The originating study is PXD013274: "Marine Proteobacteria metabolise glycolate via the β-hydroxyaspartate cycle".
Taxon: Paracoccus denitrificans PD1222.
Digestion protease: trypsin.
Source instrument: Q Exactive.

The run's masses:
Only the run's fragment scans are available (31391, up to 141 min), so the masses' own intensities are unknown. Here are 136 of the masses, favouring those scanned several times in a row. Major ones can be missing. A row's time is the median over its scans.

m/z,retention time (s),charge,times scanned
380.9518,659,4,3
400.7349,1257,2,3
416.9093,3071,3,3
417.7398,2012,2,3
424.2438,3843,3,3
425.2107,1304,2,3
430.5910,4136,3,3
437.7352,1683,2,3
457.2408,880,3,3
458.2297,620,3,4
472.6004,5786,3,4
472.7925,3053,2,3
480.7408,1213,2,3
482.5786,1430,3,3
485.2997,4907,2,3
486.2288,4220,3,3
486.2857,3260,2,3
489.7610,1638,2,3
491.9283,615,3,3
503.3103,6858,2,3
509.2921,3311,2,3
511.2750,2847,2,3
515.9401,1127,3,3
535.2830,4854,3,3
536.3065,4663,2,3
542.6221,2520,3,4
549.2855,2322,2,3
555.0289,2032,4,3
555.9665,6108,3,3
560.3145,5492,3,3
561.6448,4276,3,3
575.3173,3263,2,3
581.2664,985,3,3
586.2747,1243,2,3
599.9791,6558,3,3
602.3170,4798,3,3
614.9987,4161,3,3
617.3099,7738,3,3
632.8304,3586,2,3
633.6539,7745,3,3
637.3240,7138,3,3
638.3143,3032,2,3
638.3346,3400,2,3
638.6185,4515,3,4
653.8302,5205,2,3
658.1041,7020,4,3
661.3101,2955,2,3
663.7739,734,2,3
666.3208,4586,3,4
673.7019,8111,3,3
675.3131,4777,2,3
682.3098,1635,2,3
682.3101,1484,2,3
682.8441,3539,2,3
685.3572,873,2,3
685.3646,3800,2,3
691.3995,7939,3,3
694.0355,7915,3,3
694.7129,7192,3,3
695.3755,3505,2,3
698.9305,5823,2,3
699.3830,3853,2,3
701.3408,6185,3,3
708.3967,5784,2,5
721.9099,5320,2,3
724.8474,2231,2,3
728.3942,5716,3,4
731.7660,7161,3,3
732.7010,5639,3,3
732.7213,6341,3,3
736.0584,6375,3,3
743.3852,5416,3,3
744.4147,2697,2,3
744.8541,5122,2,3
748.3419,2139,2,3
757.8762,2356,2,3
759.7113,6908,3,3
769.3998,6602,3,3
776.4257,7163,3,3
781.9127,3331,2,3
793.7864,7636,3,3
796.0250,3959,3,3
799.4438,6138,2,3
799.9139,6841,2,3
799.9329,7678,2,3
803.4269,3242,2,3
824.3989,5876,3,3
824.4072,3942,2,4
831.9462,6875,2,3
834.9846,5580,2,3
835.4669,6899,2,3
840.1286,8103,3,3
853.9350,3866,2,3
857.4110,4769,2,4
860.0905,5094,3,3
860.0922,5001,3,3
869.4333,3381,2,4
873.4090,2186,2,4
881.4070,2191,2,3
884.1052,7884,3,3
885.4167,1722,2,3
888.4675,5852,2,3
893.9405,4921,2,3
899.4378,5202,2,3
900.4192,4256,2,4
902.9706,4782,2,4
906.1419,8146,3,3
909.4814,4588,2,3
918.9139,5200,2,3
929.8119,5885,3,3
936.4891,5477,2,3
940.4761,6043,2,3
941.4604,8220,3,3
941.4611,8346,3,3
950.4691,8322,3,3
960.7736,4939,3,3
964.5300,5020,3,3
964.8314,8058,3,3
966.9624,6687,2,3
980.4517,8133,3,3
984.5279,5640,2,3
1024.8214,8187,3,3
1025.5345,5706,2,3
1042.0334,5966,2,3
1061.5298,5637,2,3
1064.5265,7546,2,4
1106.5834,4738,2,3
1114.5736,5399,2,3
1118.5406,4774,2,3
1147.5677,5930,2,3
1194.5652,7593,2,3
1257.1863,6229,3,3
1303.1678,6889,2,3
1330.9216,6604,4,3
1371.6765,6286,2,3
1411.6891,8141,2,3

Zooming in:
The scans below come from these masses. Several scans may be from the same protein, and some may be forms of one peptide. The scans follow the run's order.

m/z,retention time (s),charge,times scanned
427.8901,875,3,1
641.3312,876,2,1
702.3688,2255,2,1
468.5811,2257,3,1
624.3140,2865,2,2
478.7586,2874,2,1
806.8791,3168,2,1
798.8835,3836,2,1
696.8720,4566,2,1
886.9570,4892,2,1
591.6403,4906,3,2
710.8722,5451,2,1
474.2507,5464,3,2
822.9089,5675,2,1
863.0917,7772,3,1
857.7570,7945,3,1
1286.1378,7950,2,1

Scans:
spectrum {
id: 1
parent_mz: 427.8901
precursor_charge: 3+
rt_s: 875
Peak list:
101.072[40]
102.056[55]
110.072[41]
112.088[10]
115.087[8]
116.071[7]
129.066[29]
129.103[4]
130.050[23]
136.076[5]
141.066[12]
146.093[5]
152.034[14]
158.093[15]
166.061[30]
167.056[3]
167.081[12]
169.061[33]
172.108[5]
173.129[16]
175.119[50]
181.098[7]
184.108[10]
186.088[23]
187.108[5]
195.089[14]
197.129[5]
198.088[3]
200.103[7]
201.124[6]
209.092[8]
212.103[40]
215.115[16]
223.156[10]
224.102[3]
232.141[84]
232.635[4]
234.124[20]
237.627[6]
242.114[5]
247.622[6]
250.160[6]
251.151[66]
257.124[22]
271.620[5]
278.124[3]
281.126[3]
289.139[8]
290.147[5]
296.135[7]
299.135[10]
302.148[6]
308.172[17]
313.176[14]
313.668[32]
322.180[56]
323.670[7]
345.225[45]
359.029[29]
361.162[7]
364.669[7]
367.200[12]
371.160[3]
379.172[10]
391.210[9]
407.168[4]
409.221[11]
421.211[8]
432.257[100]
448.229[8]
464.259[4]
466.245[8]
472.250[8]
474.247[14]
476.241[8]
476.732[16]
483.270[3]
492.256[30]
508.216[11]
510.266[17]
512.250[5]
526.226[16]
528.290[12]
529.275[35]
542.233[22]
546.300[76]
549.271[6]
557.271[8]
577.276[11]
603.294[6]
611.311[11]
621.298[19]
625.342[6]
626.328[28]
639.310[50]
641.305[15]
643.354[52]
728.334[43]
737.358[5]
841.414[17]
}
Best hit: IHGTTEPNSIGR (confidence 0.99)
Explained peaks:
ion	m/z
imm E	102.056
imm H	110.072
imm R-NH3	112.088
y1-NH3+	158.093
int SI-CO	173.129
y1+	175.119
int PN-CO	184.108
int HG	195.089
int SI	201.124
int PN	212.103
y2-NH3+	215.115
a2+	223.156
y2+	232.141
b2+	251.151
int HGT-H2O	278.124
int PNS-H2O	281.126
int HGT	296.135
int PNS	299.135
b3+	308.172
y6-H2O++	313.176
y6-NH3++	313.668
y6++	322.180
y3+	345.225
b4-H2O+	391.210
b4+	409.221
y4+	432.257
b5-H2O+	492.256
b5+	510.266
y5-H2O+	528.290
y5-NH3+	529.275
y5+	546.300
a6+	611.311
b6-H2O+	621.298
y6-H2O+	625.342
y6-NH3+	626.328
b6+	639.310
y6+	643.354
Looks chimeric with: GQGAQLSVDHDR/3 at m/z 428.21, with b2+ 186.088, y2+ 290.147, y4+ 542.233, y5+ 641.305, y6+ 728.334, y7+ 841.414

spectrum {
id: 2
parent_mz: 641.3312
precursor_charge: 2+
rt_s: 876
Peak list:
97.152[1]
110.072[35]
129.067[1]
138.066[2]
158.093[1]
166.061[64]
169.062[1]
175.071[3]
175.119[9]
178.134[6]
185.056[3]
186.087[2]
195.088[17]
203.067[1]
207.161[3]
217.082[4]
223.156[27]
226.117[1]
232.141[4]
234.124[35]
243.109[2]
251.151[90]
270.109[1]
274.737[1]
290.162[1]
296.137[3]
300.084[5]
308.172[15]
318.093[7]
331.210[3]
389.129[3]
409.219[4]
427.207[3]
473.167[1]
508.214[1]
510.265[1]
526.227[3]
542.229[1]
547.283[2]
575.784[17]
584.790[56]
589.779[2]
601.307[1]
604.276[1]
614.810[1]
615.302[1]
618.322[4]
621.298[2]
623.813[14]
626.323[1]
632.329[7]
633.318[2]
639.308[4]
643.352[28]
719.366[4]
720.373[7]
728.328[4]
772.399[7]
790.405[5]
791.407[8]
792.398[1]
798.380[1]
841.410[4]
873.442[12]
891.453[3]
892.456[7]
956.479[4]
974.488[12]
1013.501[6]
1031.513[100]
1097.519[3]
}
Same neutral mass as scan 1, at another charge and at about the same time. Shared peaks include scan 1's b2+, b3+, b4+, b5+, b6+, y1+, y2+ and y6+.
Best hit: IHGTTEPNSIGR (confidence 0.99)
Explained peaks:
ion	m/z
imm H	110.072
y1-NH3+	158.093
y1+	175.119
int HG	195.088
a2+	223.156
y2+	232.141
b2+	251.151
b3-H2O+	290.162
int HGT	296.137
b3+	308.172
b4+	409.219
b5+	510.265
y11-H2O++	575.784
y11++	584.790
b6-H2O+	621.298
y6-NH3+	626.323
parent-H2O++	632.329
b6+	639.308
y6+	643.352
y7+	772.399
y8+	873.442
y9-H2O+	956.479
y9+	974.488
y10-H2O+	1013.501
y10+	1031.513
Looks chimeric with: DSDATATASEGVR/2 at m/z 640.29, with b2+ 203.067, b3+ 318.093, y3+ 331.210, b4+ 389.129, y5+ 547.283, y6+ 618.322, y7+ 719.366, y8+ 790.405, y9+ 891.453

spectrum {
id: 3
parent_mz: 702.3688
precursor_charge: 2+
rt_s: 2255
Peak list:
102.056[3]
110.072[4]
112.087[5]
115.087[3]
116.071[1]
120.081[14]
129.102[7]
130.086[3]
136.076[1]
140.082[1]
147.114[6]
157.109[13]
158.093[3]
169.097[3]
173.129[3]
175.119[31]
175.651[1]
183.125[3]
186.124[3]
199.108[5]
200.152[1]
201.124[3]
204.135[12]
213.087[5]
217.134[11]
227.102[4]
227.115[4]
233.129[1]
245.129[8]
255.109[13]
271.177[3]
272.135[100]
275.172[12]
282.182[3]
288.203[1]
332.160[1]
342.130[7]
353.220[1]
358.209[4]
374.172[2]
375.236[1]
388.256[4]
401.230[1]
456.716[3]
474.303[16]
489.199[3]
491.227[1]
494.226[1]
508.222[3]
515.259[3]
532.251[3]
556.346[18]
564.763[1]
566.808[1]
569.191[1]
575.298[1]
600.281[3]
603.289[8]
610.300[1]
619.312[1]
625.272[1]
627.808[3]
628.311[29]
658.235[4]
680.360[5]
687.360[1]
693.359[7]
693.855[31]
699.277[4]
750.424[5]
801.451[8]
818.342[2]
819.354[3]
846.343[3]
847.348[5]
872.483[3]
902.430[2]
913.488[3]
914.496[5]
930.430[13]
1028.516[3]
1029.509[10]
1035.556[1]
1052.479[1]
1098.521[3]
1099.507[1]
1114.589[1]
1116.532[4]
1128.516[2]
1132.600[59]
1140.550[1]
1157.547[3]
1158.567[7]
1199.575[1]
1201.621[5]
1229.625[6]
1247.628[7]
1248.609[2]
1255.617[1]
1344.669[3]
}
Best hit: RDPYAPTEVSIR (confidence 0.99)
Explained peaks:
ion	m/z
imm E	102.056
imm R-NH3	112.087
imm Y	136.076
y1-H2O+	157.109
y1-NH3+	158.093
int AP	169.097
int SI-CO	173.129
y1+	175.119
int PT	199.108
int SI	201.124
int DP	213.087
b2-NH3+	255.109
y2-NH3+	271.177
b2+	272.135
y2+	288.203
int PYA	332.160
y3-NH3+	358.209
y3+	375.236
y7++	401.230
b8-H2O++	456.716
y4+	474.303
b9++	515.259
b4+	532.251
y10++	566.808
a5+	575.298
b5+	603.289
y6-NH3+	687.360
parent-H2O++	693.359
parent-NH3++	693.855
y7+	801.451
y8+	872.483
b8+	930.430
b9+	1029.509
y9+	1035.556
b10-H2O+	1098.521
b10-NH3+	1099.507
y10-H2O+	1114.589
b10+	1116.532
y10+	1132.600
a11+	1201.621
b11+	1229.625
y11+	1247.628
Looks chimeric with: FPEDYGHPALAGK/2 at m/z 701.34, with y1+ 147.114, y2+ 204.135, b2+ 245.129, y3+ 275.172, b3+ 374.172, y4+ 388.256, b4+ 489.199, y6+ 556.346, y8+ 750.424, b7+ 846.343, y9+ 913.488, y10+ 1028.516

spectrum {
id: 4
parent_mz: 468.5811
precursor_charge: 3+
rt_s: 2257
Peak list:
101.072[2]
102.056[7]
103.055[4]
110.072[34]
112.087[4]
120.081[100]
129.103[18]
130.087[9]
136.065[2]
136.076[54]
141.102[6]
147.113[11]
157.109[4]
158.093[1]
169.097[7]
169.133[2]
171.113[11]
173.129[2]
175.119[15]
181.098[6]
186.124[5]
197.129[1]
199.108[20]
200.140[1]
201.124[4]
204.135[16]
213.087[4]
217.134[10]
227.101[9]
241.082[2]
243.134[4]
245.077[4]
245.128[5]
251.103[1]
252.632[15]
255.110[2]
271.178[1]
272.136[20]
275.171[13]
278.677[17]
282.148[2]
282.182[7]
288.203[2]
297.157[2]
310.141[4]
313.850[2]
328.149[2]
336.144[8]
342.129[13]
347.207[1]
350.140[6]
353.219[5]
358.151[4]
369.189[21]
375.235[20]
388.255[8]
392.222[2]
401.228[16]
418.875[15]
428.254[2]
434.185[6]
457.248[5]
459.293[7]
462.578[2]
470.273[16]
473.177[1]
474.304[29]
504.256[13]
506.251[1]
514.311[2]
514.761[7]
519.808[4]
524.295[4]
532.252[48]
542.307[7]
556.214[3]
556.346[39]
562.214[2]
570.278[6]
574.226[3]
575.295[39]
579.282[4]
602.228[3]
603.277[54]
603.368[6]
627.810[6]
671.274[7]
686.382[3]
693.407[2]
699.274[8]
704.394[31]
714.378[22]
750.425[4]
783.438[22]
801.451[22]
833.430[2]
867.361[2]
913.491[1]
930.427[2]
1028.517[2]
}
Same neutral mass as scan 3, at another charge and at about the same time. Shared peaks include scan 3's b4+, b8+, y1+, y2+, y3+, y4+, y7+ and y7++.
Best hit: RDPYAPTEVSIR (confidence 0.99)
Explained peaks:
ion	m/z
imm E	102.056
imm R-NH3	112.087
imm Y	136.076
y1-H2O+	157.109
y1-NH3+	158.093
y1+	175.119
b2-NH3+	255.110
y2-NH3+	271.178
b2+	272.136
y2+	288.203
int PTE-H2O	310.141
int PTE	328.149
b3+	369.189
y3+	375.235
y7-H2O++	392.222
y7++	401.228
parent-H2O+++	462.578
y4+	474.304
a4+	504.256
b9-H2O++	506.251
b4+	532.252
y6-H2O+	686.382
y6+	704.394
y7-H2O+	783.438
y7+	801.451
b8+	930.427
Looks chimeric with: FPEDYGHPALAGK/3 at m/z 467.90, with y1+ 147.113, y2+ 204.135, b2+ 245.128, y3+ 275.171, y4+ 388.255, y5+ 459.293, y6+ 556.346, y7+ 693.407, y8+ 750.425, y9+ 913.491, y10+ 1028.517

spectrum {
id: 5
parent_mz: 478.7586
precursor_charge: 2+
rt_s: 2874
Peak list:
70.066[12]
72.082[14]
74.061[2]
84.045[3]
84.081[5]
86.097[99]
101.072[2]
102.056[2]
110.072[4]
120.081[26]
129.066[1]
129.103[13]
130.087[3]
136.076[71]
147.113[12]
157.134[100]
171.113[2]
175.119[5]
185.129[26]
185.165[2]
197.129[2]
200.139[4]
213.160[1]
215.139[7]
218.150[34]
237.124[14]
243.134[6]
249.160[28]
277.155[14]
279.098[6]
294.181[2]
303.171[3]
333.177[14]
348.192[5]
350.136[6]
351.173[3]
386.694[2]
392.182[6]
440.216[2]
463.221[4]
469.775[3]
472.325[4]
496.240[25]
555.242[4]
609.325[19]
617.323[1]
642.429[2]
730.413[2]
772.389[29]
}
Best hit: ALYLYDAK (confidence 0.99)
Explained peaks:
ion	m/z
imm K-NH3	84.081
imm L/I	86.097
y1-H2O+	129.103
y1-NH3+	130.087
imm Y	136.076
y1+	147.113
a2+	157.134
b2+	185.129
y2-H2O+	200.139
y2+	218.150
int LY-CO	249.160
int LY	277.155
int YD	279.098
y3+	333.177
b3+	348.192
int YDA	350.136
y6++	386.694
int LYD	392.182
int YLY	440.216
int LYDA	463.221
y4+	496.240
int YLYD	555.242
y5+	609.325
y6+	772.389

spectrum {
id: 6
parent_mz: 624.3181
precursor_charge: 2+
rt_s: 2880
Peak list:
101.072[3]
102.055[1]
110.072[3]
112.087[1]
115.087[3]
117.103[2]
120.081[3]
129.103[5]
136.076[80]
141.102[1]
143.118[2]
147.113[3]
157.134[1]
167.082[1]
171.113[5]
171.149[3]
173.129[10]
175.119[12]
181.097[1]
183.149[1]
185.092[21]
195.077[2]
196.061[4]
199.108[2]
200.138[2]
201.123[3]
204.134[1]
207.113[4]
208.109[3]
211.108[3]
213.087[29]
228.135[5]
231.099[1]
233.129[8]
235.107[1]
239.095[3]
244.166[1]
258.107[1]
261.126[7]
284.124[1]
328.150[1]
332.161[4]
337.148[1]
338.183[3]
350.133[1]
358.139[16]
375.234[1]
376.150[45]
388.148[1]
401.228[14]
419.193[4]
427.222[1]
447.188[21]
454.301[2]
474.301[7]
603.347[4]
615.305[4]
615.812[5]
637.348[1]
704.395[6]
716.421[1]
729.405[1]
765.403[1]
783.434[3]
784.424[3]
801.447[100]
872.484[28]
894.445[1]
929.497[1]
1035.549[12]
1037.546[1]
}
Relative to scan 4, this peptide measures about 156.10 Da lighter. Shared peaks include scan 4's y1+, y3+, y4+, y6+, y7+ and y7++. Shifted by that mass: scan 4's b3+ to 213.087 (b2+ here), b4+ to 376.150 (b3+ here).
Best hit: DPYAPTEVSIR (confidence 0.99)
Explained peaks:
ion	m/z
imm E	102.055
imm R-NH3	112.087
imm Y	136.076
int PT-CO	171.113
int SI-CO	173.129
y1+	175.119
int PT-H2O	181.097
a2+	185.092
b2-H2O+	195.077
int PT	199.108
int SI	201.123
int YA-CO	207.113
b2+	213.087
int TE	231.099
int PY-CO	233.129
int YA	235.107
int PY	261.126
int PTE	328.150
int PYA	332.161
b3-H2O+	358.139
y3+	375.234
b3+	376.150
y7++	401.228
a4+	419.193
int PTEV	427.222
b4+	447.188
y4+	474.301
y5+	603.347
y6+	704.395
y7-H2O+	783.434
y7-NH3+	784.424
y7+	801.447
y8+	872.484
y9+	1035.549

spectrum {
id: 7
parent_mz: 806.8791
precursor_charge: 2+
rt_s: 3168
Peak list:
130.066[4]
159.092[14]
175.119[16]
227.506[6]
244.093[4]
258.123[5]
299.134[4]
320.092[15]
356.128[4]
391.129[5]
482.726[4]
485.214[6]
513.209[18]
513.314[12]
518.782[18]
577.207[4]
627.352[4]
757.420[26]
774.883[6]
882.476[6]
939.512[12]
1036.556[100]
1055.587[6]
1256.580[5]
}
Best hit: WADGM[Oxidation]PGGPTNPLGAR (confidence 0.90)
Explained peaks:
ion	m/z
imm W	159.092
y1+	175.119
int ADG	244.093
b2+	258.123
int DGM[Oxidation]	320.092
int ADGM[Oxidation]	391.129
b5-CH4SO+	513.209
y5+	513.314
y11++	518.782
b5+	577.207
y6+	627.352
parent-CH4SO++	774.883
y9+	882.476
y10+	939.512
y11+	1036.556

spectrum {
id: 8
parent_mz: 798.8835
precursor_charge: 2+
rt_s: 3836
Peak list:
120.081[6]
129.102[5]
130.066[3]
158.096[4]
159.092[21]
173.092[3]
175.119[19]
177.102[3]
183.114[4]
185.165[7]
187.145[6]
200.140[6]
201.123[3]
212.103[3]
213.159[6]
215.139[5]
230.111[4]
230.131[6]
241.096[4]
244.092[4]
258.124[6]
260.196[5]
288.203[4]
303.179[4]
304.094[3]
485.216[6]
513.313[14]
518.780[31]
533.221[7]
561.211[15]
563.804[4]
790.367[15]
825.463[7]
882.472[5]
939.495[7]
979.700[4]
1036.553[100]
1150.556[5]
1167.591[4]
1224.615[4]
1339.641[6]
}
Against scan 7, this peptide measures about 15.99 Da lighter. The peaks in common include that scan's b2+, y1+, y5+, y9+, y10+, y11+ and y11++. Shifted by that mass: scan 7's b5+ to 561.211.
Best hit: WADGMPGGPTNPLGAR (confidence 0.99)
Explained peaks:
ion	m/z
imm W	159.092
y1+	175.119
int NP	212.103
a2+	230.131
int ADG	244.092
b2+	258.124
y3+	303.179
int DGM	304.094
y5+	513.313
y11++	518.780
a5+	533.221
b5+	561.211
parent-NH3++	790.367
y8+	825.463
y9+	882.472
y10+	939.495
y11+	1036.553
y12-NH3+	1150.556
y12+	1167.591
y13+	1224.615
y14+	1339.641

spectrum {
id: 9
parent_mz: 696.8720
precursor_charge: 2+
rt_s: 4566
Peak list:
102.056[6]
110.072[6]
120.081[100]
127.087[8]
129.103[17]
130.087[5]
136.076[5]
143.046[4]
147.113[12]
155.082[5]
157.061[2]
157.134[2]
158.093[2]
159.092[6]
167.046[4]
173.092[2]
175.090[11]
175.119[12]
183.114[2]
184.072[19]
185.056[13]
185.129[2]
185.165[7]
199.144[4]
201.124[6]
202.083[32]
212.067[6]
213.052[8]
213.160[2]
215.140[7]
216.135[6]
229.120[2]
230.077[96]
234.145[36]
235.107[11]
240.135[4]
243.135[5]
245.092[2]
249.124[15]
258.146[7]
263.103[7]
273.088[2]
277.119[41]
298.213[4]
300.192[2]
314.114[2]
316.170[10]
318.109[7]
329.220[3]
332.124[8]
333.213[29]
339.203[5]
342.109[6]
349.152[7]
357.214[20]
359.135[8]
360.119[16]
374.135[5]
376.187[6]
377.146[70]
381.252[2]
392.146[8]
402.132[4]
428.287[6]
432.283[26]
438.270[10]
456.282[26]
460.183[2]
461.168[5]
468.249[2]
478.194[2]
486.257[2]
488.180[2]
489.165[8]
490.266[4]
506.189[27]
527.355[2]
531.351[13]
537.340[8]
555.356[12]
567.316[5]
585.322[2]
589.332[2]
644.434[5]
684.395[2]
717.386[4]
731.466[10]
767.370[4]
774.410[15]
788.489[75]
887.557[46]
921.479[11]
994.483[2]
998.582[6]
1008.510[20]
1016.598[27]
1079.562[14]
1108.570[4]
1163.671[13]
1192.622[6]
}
Best hit: NDFEVGSIVVVSK (confidence 0.99)
Explained peaks:
ion	m/z
imm E	102.056
imm F	120.081
y1-H2O+	129.103
y1-NH3+	130.087
y1+	147.113
int SI-H2O	183.114
int IV-CO	185.165
int VV	199.144
int SI	201.124
a2+	202.083
b2-H2O+	212.067
b2-NH3+	213.052
int IV	213.160
y2-H2O+	216.135
int EV	229.120
b2+	230.077
y2+	234.145
int DF-CO	235.107
int GSI-H2O	240.135
int FE-CO	249.124
int GSI	258.146
int DF	263.103
int FE	277.119
int VVV	298.213
int SIV	300.192
y3+	333.213
a3+	349.152
int VGSI	357.214
b3-H2O+	359.135
b3-NH3+	360.119
int DFE-H2O	374.135
int FEV	376.187
b3+	377.146
int DFE	392.146
y4+	432.283
a4+	478.194
b4-H2O+	488.180
b4-NH3+	489.165
b4+	506.189
y5+	531.351
y6+	644.434
y7+	731.466
y8+	788.489
y9+	887.557
y10-H2O+	998.582
y10+	1016.598
y11+	1163.671

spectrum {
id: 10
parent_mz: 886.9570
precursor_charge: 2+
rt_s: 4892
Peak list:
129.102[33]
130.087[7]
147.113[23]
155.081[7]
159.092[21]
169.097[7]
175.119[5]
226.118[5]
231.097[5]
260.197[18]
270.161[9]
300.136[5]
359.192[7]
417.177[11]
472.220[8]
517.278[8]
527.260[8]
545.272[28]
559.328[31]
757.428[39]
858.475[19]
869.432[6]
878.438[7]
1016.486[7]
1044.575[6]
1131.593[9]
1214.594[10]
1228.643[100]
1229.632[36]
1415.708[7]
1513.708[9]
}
Best hit: KTEWPSWTPTPAMIK (confidence 0.99)
Explained peaks:
ion	m/z
y1-H2O+	129.102
y1-NH3+	130.087
y1+	147.113
imm W	159.092
int PA	169.097
int TE	231.097
y2+	260.197
int PAM	300.136
b3+	359.192
int TEW	417.177
int PSWT	472.220
a4+	517.278
b4-H2O+	527.260
b4+	545.272
y5+	559.328
y7+	757.428
y8+	858.475
parent-NH3++	878.438
b8+	1016.486
y10+	1131.593
b10+	1214.594
y11+	1228.643
b13+	1513.708

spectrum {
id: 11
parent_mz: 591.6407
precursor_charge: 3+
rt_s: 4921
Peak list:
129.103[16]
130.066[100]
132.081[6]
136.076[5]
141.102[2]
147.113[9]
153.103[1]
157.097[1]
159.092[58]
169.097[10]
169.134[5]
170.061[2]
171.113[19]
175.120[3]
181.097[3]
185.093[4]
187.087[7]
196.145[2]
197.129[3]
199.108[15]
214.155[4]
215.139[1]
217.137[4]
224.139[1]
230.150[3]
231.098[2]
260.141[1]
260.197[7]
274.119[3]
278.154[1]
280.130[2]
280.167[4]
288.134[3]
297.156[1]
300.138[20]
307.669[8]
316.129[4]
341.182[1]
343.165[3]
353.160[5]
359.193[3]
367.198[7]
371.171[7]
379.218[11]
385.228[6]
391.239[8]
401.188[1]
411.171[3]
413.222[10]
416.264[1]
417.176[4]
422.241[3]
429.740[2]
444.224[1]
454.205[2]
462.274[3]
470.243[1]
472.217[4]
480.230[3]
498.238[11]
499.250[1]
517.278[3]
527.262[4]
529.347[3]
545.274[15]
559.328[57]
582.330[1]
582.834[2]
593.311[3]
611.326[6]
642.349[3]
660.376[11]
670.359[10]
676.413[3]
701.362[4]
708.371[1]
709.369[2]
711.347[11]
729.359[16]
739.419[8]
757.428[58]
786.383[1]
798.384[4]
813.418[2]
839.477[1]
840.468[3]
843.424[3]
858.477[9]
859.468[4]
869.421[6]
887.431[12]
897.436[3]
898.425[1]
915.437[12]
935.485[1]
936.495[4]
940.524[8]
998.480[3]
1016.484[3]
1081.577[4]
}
Same neutral mass as scan 10, at another charge and at about the same time. Shared peaks include scan 10's b3+, b4+, b8+, y1+, y2+, y5+, y7+ and y8+.
Best hit: KTEWPSWTPTPAMIK (confidence 0.99)
Explained peaks:
ion	m/z
y1-H2O+	129.103
int PA-CO	141.102
y1+	147.113
int PS-CO	157.097
imm W	159.092
int PA	169.097
int TP-CO	171.113
int TP-H2O	181.097
int PS	185.093
int TP	199.108
b2+	230.150
int TE	231.098
int WT-CO	260.141
y2+	260.197
int SW	274.119
y5++	280.167
int WT	288.134
int PAM	300.138
int EW	316.129
b3-H2O+	341.182
int WPS-H2O	353.160
b3+	359.193
int PTPA	367.198
int WPS	371.171
y7++	379.218
y3+	391.239
int TPAM	401.188
int PAMI	413.222
int TEW	417.176
y8++	429.740
y4+	462.274
int PSWT	472.217
int PTPAM	498.238
a4+	517.278
b4-H2O+	527.262
b4+	545.274
y5+	559.328
int PTPAMI	611.326
y6+	660.376
a6+	701.362
b6-H2O+	711.347
b6+	729.359
y7-H2O+	739.419
y7+	757.428
y8-H2O+	840.468
y8+	858.477
b7+	915.437
b8-H2O+	998.480
b8+	1016.484

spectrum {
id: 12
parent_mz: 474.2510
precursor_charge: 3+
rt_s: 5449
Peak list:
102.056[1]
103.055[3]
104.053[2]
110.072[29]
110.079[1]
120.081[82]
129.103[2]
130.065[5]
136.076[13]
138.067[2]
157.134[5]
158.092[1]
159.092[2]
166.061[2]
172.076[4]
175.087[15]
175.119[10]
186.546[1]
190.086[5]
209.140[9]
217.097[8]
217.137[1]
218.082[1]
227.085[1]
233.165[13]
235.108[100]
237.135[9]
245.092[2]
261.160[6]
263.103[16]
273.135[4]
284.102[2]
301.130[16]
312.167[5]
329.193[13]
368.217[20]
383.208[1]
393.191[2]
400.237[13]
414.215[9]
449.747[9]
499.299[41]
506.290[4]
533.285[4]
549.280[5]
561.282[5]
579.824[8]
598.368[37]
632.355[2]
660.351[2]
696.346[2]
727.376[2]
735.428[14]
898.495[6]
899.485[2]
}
Best hit: DFFLYHVVAPGR (confidence 0.99)
Explained peaks:
ion	m/z
imm H	110.072
imm F	120.081
imm Y	136.076
y1-NH3+	158.092
y1+	175.119
int HV-CO	209.140
int FL-CO	233.165
a2+	235.108
int HV	237.135
b2-H2O+	245.092
int FL	261.160
b2+	263.103
int YH-CO	273.135
int YH	301.130
y3-NH3+	312.167
y3+	329.193
y7++	368.217
y4-NH3+	383.208
int LYH	414.215
y8++	449.747
y5+	499.299
y9++	506.290
int FLYH	561.282
y10++	579.824
y6+	598.368
y7+	735.428
y8+	898.495

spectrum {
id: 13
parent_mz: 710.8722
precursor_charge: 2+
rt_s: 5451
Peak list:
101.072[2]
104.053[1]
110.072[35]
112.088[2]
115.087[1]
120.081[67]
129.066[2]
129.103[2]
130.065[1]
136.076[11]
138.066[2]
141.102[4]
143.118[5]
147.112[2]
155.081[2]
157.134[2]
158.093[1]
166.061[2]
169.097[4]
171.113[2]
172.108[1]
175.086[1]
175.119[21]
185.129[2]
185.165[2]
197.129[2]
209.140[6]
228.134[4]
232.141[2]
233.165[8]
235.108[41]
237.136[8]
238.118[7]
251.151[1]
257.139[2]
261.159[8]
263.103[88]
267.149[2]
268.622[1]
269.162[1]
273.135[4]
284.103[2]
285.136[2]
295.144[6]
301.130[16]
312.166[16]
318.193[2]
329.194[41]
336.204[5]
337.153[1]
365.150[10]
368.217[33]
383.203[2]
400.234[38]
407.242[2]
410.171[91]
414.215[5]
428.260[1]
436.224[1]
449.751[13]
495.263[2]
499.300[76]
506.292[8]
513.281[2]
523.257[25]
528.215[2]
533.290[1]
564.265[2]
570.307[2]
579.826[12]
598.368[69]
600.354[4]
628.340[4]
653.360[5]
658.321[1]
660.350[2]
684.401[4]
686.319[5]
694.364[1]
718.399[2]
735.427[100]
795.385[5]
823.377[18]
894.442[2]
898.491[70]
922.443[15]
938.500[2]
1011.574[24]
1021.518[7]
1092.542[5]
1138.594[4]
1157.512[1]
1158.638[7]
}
Same neutral mass as scan 12, at another charge and at about the same time. Shared peaks include that scan's y5+, y6+, y7+, y7++, y8+, y8++, y9++ and y10++.
Best hit: DFFLYHVVAPGR (confidence 0.99)
Explained peaks:
ion	m/z
imm H	110.072
imm R-NH3	112.088
imm F	120.081
imm Y	136.076
int AP-CO	141.102
int VA-CO	143.118
int PG	155.081
y1-NH3+	158.093
int AP	169.097
int VA	171.113
y1+	175.119
int HV-CO	209.140
y2+	232.141
int FL-CO	233.165
a2+	235.108
int HV	237.136
int FL	261.159
b2+	263.103
int FF-CO	267.149
int YH-CO	273.135
int FF	295.144
int YH	301.130
y3-NH3+	312.166
y3+	329.194
int HVV	336.204
y7++	368.217
y4-NH3+	383.203
y4+	400.234
int HVVA	407.242
b3+	410.171
int LYH	414.215
y8++	449.751
a4+	495.263
y5+	499.300
y9++	506.292
int LYHV	513.281
b4+	523.257
y10++	579.826
y6+	598.368
y11++	653.360
a5+	658.321
b5+	686.319
y7-NH3+	718.399
y7+	735.427
a6+	795.385
b6+	823.377
y8+	898.491
b7+	922.443
y9+	1011.574
b8+	1021.518
y10+	1158.638

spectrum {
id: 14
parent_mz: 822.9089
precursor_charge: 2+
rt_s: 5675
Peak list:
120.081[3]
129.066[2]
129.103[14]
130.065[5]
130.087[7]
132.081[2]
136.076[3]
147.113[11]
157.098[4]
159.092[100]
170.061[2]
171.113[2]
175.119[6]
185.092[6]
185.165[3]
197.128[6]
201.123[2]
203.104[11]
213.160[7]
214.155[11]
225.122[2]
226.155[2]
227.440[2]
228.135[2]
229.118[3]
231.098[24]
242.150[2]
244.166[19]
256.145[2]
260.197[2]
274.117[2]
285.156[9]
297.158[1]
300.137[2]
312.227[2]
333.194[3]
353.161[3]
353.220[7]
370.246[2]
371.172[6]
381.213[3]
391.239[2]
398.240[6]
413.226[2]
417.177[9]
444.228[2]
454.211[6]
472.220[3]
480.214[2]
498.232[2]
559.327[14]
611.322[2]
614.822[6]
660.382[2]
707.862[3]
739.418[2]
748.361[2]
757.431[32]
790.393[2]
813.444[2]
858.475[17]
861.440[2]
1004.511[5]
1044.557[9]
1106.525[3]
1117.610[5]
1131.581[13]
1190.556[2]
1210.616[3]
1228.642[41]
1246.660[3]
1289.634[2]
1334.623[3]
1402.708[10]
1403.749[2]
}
Compared with scan 10, this peptide measures about 128.10 Da lighter. Shared peaks include that scan's y1+, y2+, y5+, y7+, y8+, y10+ and y11+. Moved by the same mass: scan 10's b3+ to 231.098 (b2+ here), b4+ to 417.177 (b3+ here).
Best hit: TEWPSWTPTPAMIK (confidence 0.99)
Explained peaks:
ion	m/z
y1-H2O+	129.103
y1-NH3+	130.087
y1+	147.113
int PS-CO	157.098
imm W	159.092
int PS	185.092
a2+	203.104
b2+	231.098
y2+	260.197
int SW	274.117
int PAM	300.137
int WPS-H2O	353.161
int WPS	371.172
y3+	391.239
int PAMI	413.226
b3+	417.177
int PSWT	472.220
y5+	559.327
int PTPAMI	611.322
y11++	614.822
y6+	660.382
y12++	707.862
y7-H2O+	739.418
y7+	757.431
y8+	858.475
y9+	1044.557
y10+	1131.581
y11+	1228.642

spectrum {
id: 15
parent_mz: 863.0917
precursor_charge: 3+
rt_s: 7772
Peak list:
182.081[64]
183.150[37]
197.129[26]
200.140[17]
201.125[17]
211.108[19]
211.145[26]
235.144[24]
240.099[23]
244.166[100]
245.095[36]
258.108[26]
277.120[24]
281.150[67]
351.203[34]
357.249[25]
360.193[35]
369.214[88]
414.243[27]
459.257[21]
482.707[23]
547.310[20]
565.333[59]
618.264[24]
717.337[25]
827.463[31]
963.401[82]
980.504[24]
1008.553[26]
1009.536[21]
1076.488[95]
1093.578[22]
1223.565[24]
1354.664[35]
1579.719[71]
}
Best hit: M[Oxidation]RNEAVMDLFEQVPIGTPVYVY (confidence 0.90)
Explained peaks:
ion	m/z
y1+	182.081
y2+	281.150
int PVY	360.193
int PIGT	369.214
int PIGTPV	565.333
b5+	618.264
b6+	717.337
b8+	963.401
y9+	1008.553
b9+	1076.488
b10+	1223.565
b13+	1579.719

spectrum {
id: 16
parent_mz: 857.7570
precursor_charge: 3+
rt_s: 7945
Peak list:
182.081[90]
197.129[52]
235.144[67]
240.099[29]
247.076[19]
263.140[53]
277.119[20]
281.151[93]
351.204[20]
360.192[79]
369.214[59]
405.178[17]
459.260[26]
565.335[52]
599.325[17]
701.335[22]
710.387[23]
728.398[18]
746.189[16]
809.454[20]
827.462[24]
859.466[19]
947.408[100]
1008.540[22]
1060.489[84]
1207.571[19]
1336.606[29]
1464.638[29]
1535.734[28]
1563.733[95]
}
Compared with scan 15, this peptide measures about 16.00 Da lighter. Shared peaks include that scan's y1+, y2+ and y9+. Shifted by that mass: scan 15's b6+ to 701.335, b8+ to 947.408, b9+ to 1060.489, b10+ to 1207.571, b13+ to 1563.733.
Best hit: MRNEAVMDLFEQVPIGTPVYVY (confidence 0.90)
Explained peaks:
ion	m/z
y1+	182.081
int VP	197.129
int MD	247.076
y2-H2O+	263.140
int FE	277.119
y2+	281.151
int PVY	360.192
int PIGT	369.214
int FEQ	405.178
int PVYV	459.260
int PIGTPV	565.335
b6+	701.335
b8+	947.408
y9+	1008.540
b9+	1060.489
b10+	1207.571
b11+	1336.606
b12+	1464.638
a13+	1535.734
b13+	1563.733

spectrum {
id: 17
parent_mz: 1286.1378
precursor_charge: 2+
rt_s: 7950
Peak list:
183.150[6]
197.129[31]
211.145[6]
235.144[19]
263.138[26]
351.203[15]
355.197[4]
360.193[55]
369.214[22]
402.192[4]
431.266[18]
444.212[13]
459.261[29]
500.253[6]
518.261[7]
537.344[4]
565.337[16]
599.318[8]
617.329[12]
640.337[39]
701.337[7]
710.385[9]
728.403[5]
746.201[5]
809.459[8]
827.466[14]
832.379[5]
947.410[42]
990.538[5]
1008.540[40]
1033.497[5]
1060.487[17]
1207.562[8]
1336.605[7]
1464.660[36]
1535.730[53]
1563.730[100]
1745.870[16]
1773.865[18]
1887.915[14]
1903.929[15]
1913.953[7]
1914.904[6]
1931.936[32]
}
The same neutral mass as scan 16, in a different charge state and at about the same time. Recurring here: scan 16's b6+, b8+, b9+, b10+, b11+, b12+, b13+ and y9+.
Best hit: MRNEAVMDLFEQVPIGTPVYVY (confidence 0.99)
Explained peaks:
ion	m/z
int PI-CO	183.150
int VP	197.129
int PI	211.145
y2-H2O+	263.138
int GTPV	355.197
int PVY	360.193
int PIGT	369.214
b3+	402.192
y3+	444.212
int PVYV	459.261
int LFEQ	518.261
int PIGTPV	565.337
y5+	640.337
b6+	701.337
b7+	832.379
b8+	947.410
y9-H2O+	990.538
y9+	1008.540
b9+	1060.487
b10+	1207.562
b11+	1336.605
b12+	1464.660
a13+	1535.730
b13+	1563.730
a15+	1745.870
b15+	1773.865
a17+	1903.929
b17-NH3+	1914.904
b17+	1931.936

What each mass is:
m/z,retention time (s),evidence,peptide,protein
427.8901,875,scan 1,IHGTTEPNSIGR,ErfK/YbiS/YcfS/YnhG family protein (A1AZE0)
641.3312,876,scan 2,IHGTTEPNSIGR,ErfK/YbiS/YcfS/YnhG family protein (A1AZE0)
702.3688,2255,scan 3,RDPYAPTEVSIR,ErfK/YbiS/YcfS/YnhG family protein (A1AZE0)
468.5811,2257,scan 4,RDPYAPTEVSIR,ErfK/YbiS/YcfS/YnhG family protein (A1AZE0)
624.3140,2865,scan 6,DPYAPTEVSIR,ErfK/YbiS/YcfS/YnhG family protein (A1AZE0)
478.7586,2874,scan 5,ALYLYDAK,ErfK/YbiS/YcfS/YnhG family protein (A1AZE0)
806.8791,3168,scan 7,WADGM[Oxidation]PGGPTNPLGAR,ErfK/YbiS/YcfS/YnhG family protein (A1AZE0)
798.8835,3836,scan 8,WADGMPGGPTNPLGAR,ErfK/YbiS/YcfS/YnhG family protein (A1AZE0)
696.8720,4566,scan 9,NDFEVGSIVVVSK,ErfK/YbiS/YcfS/YnhG family protein (A1AZE0)
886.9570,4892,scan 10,KTEWPSWTPTPAMIK,ErfK/YbiS/YcfS/YnhG family protein (A1AZE0)
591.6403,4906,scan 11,KTEWPSWTPTPAMIK,ErfK/YbiS/YcfS/YnhG family protein (A1AZE0)
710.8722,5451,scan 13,DFFLYHVVAPGR,ErfK/YbiS/YcfS/YnhG family protein (A1AZE0)
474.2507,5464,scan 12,DFFLYHVVAPGR,ErfK/YbiS/YcfS/YnhG family protein (A1AZE0)
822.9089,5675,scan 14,TEWPSWTPTPAMIK,ErfK/YbiS/YcfS/YnhG family protein (A1AZE0)
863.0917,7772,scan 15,M[Oxidation]RNEAVMDLFEQVPIGTPVYVY,ErfK/YbiS/YcfS/YnhG family protein (A1AZE0)
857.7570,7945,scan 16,MRNEAVMDLFEQVPIGTPVYVY,ErfK/YbiS/YcfS/YnhG family protein (A1AZE0)
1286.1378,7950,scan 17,MRNEAVMDLFEQVPIGTPVYVY,ErfK/YbiS/YcfS/YnhG family protein (A1AZE0)

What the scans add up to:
- Scans 1, 2, 3, 4, 5, 6, 7, 8, 9, 10, 11, 12, 13, 14, 15, 16 and 17: 10 peptides of ErfK/YbiS/YcfS/YnhG family protein (Pden_0522, A1AZE0). These scans cover residues 37-73, 97-111, 120-143, 151-162 and 171-192 of its 192 residues.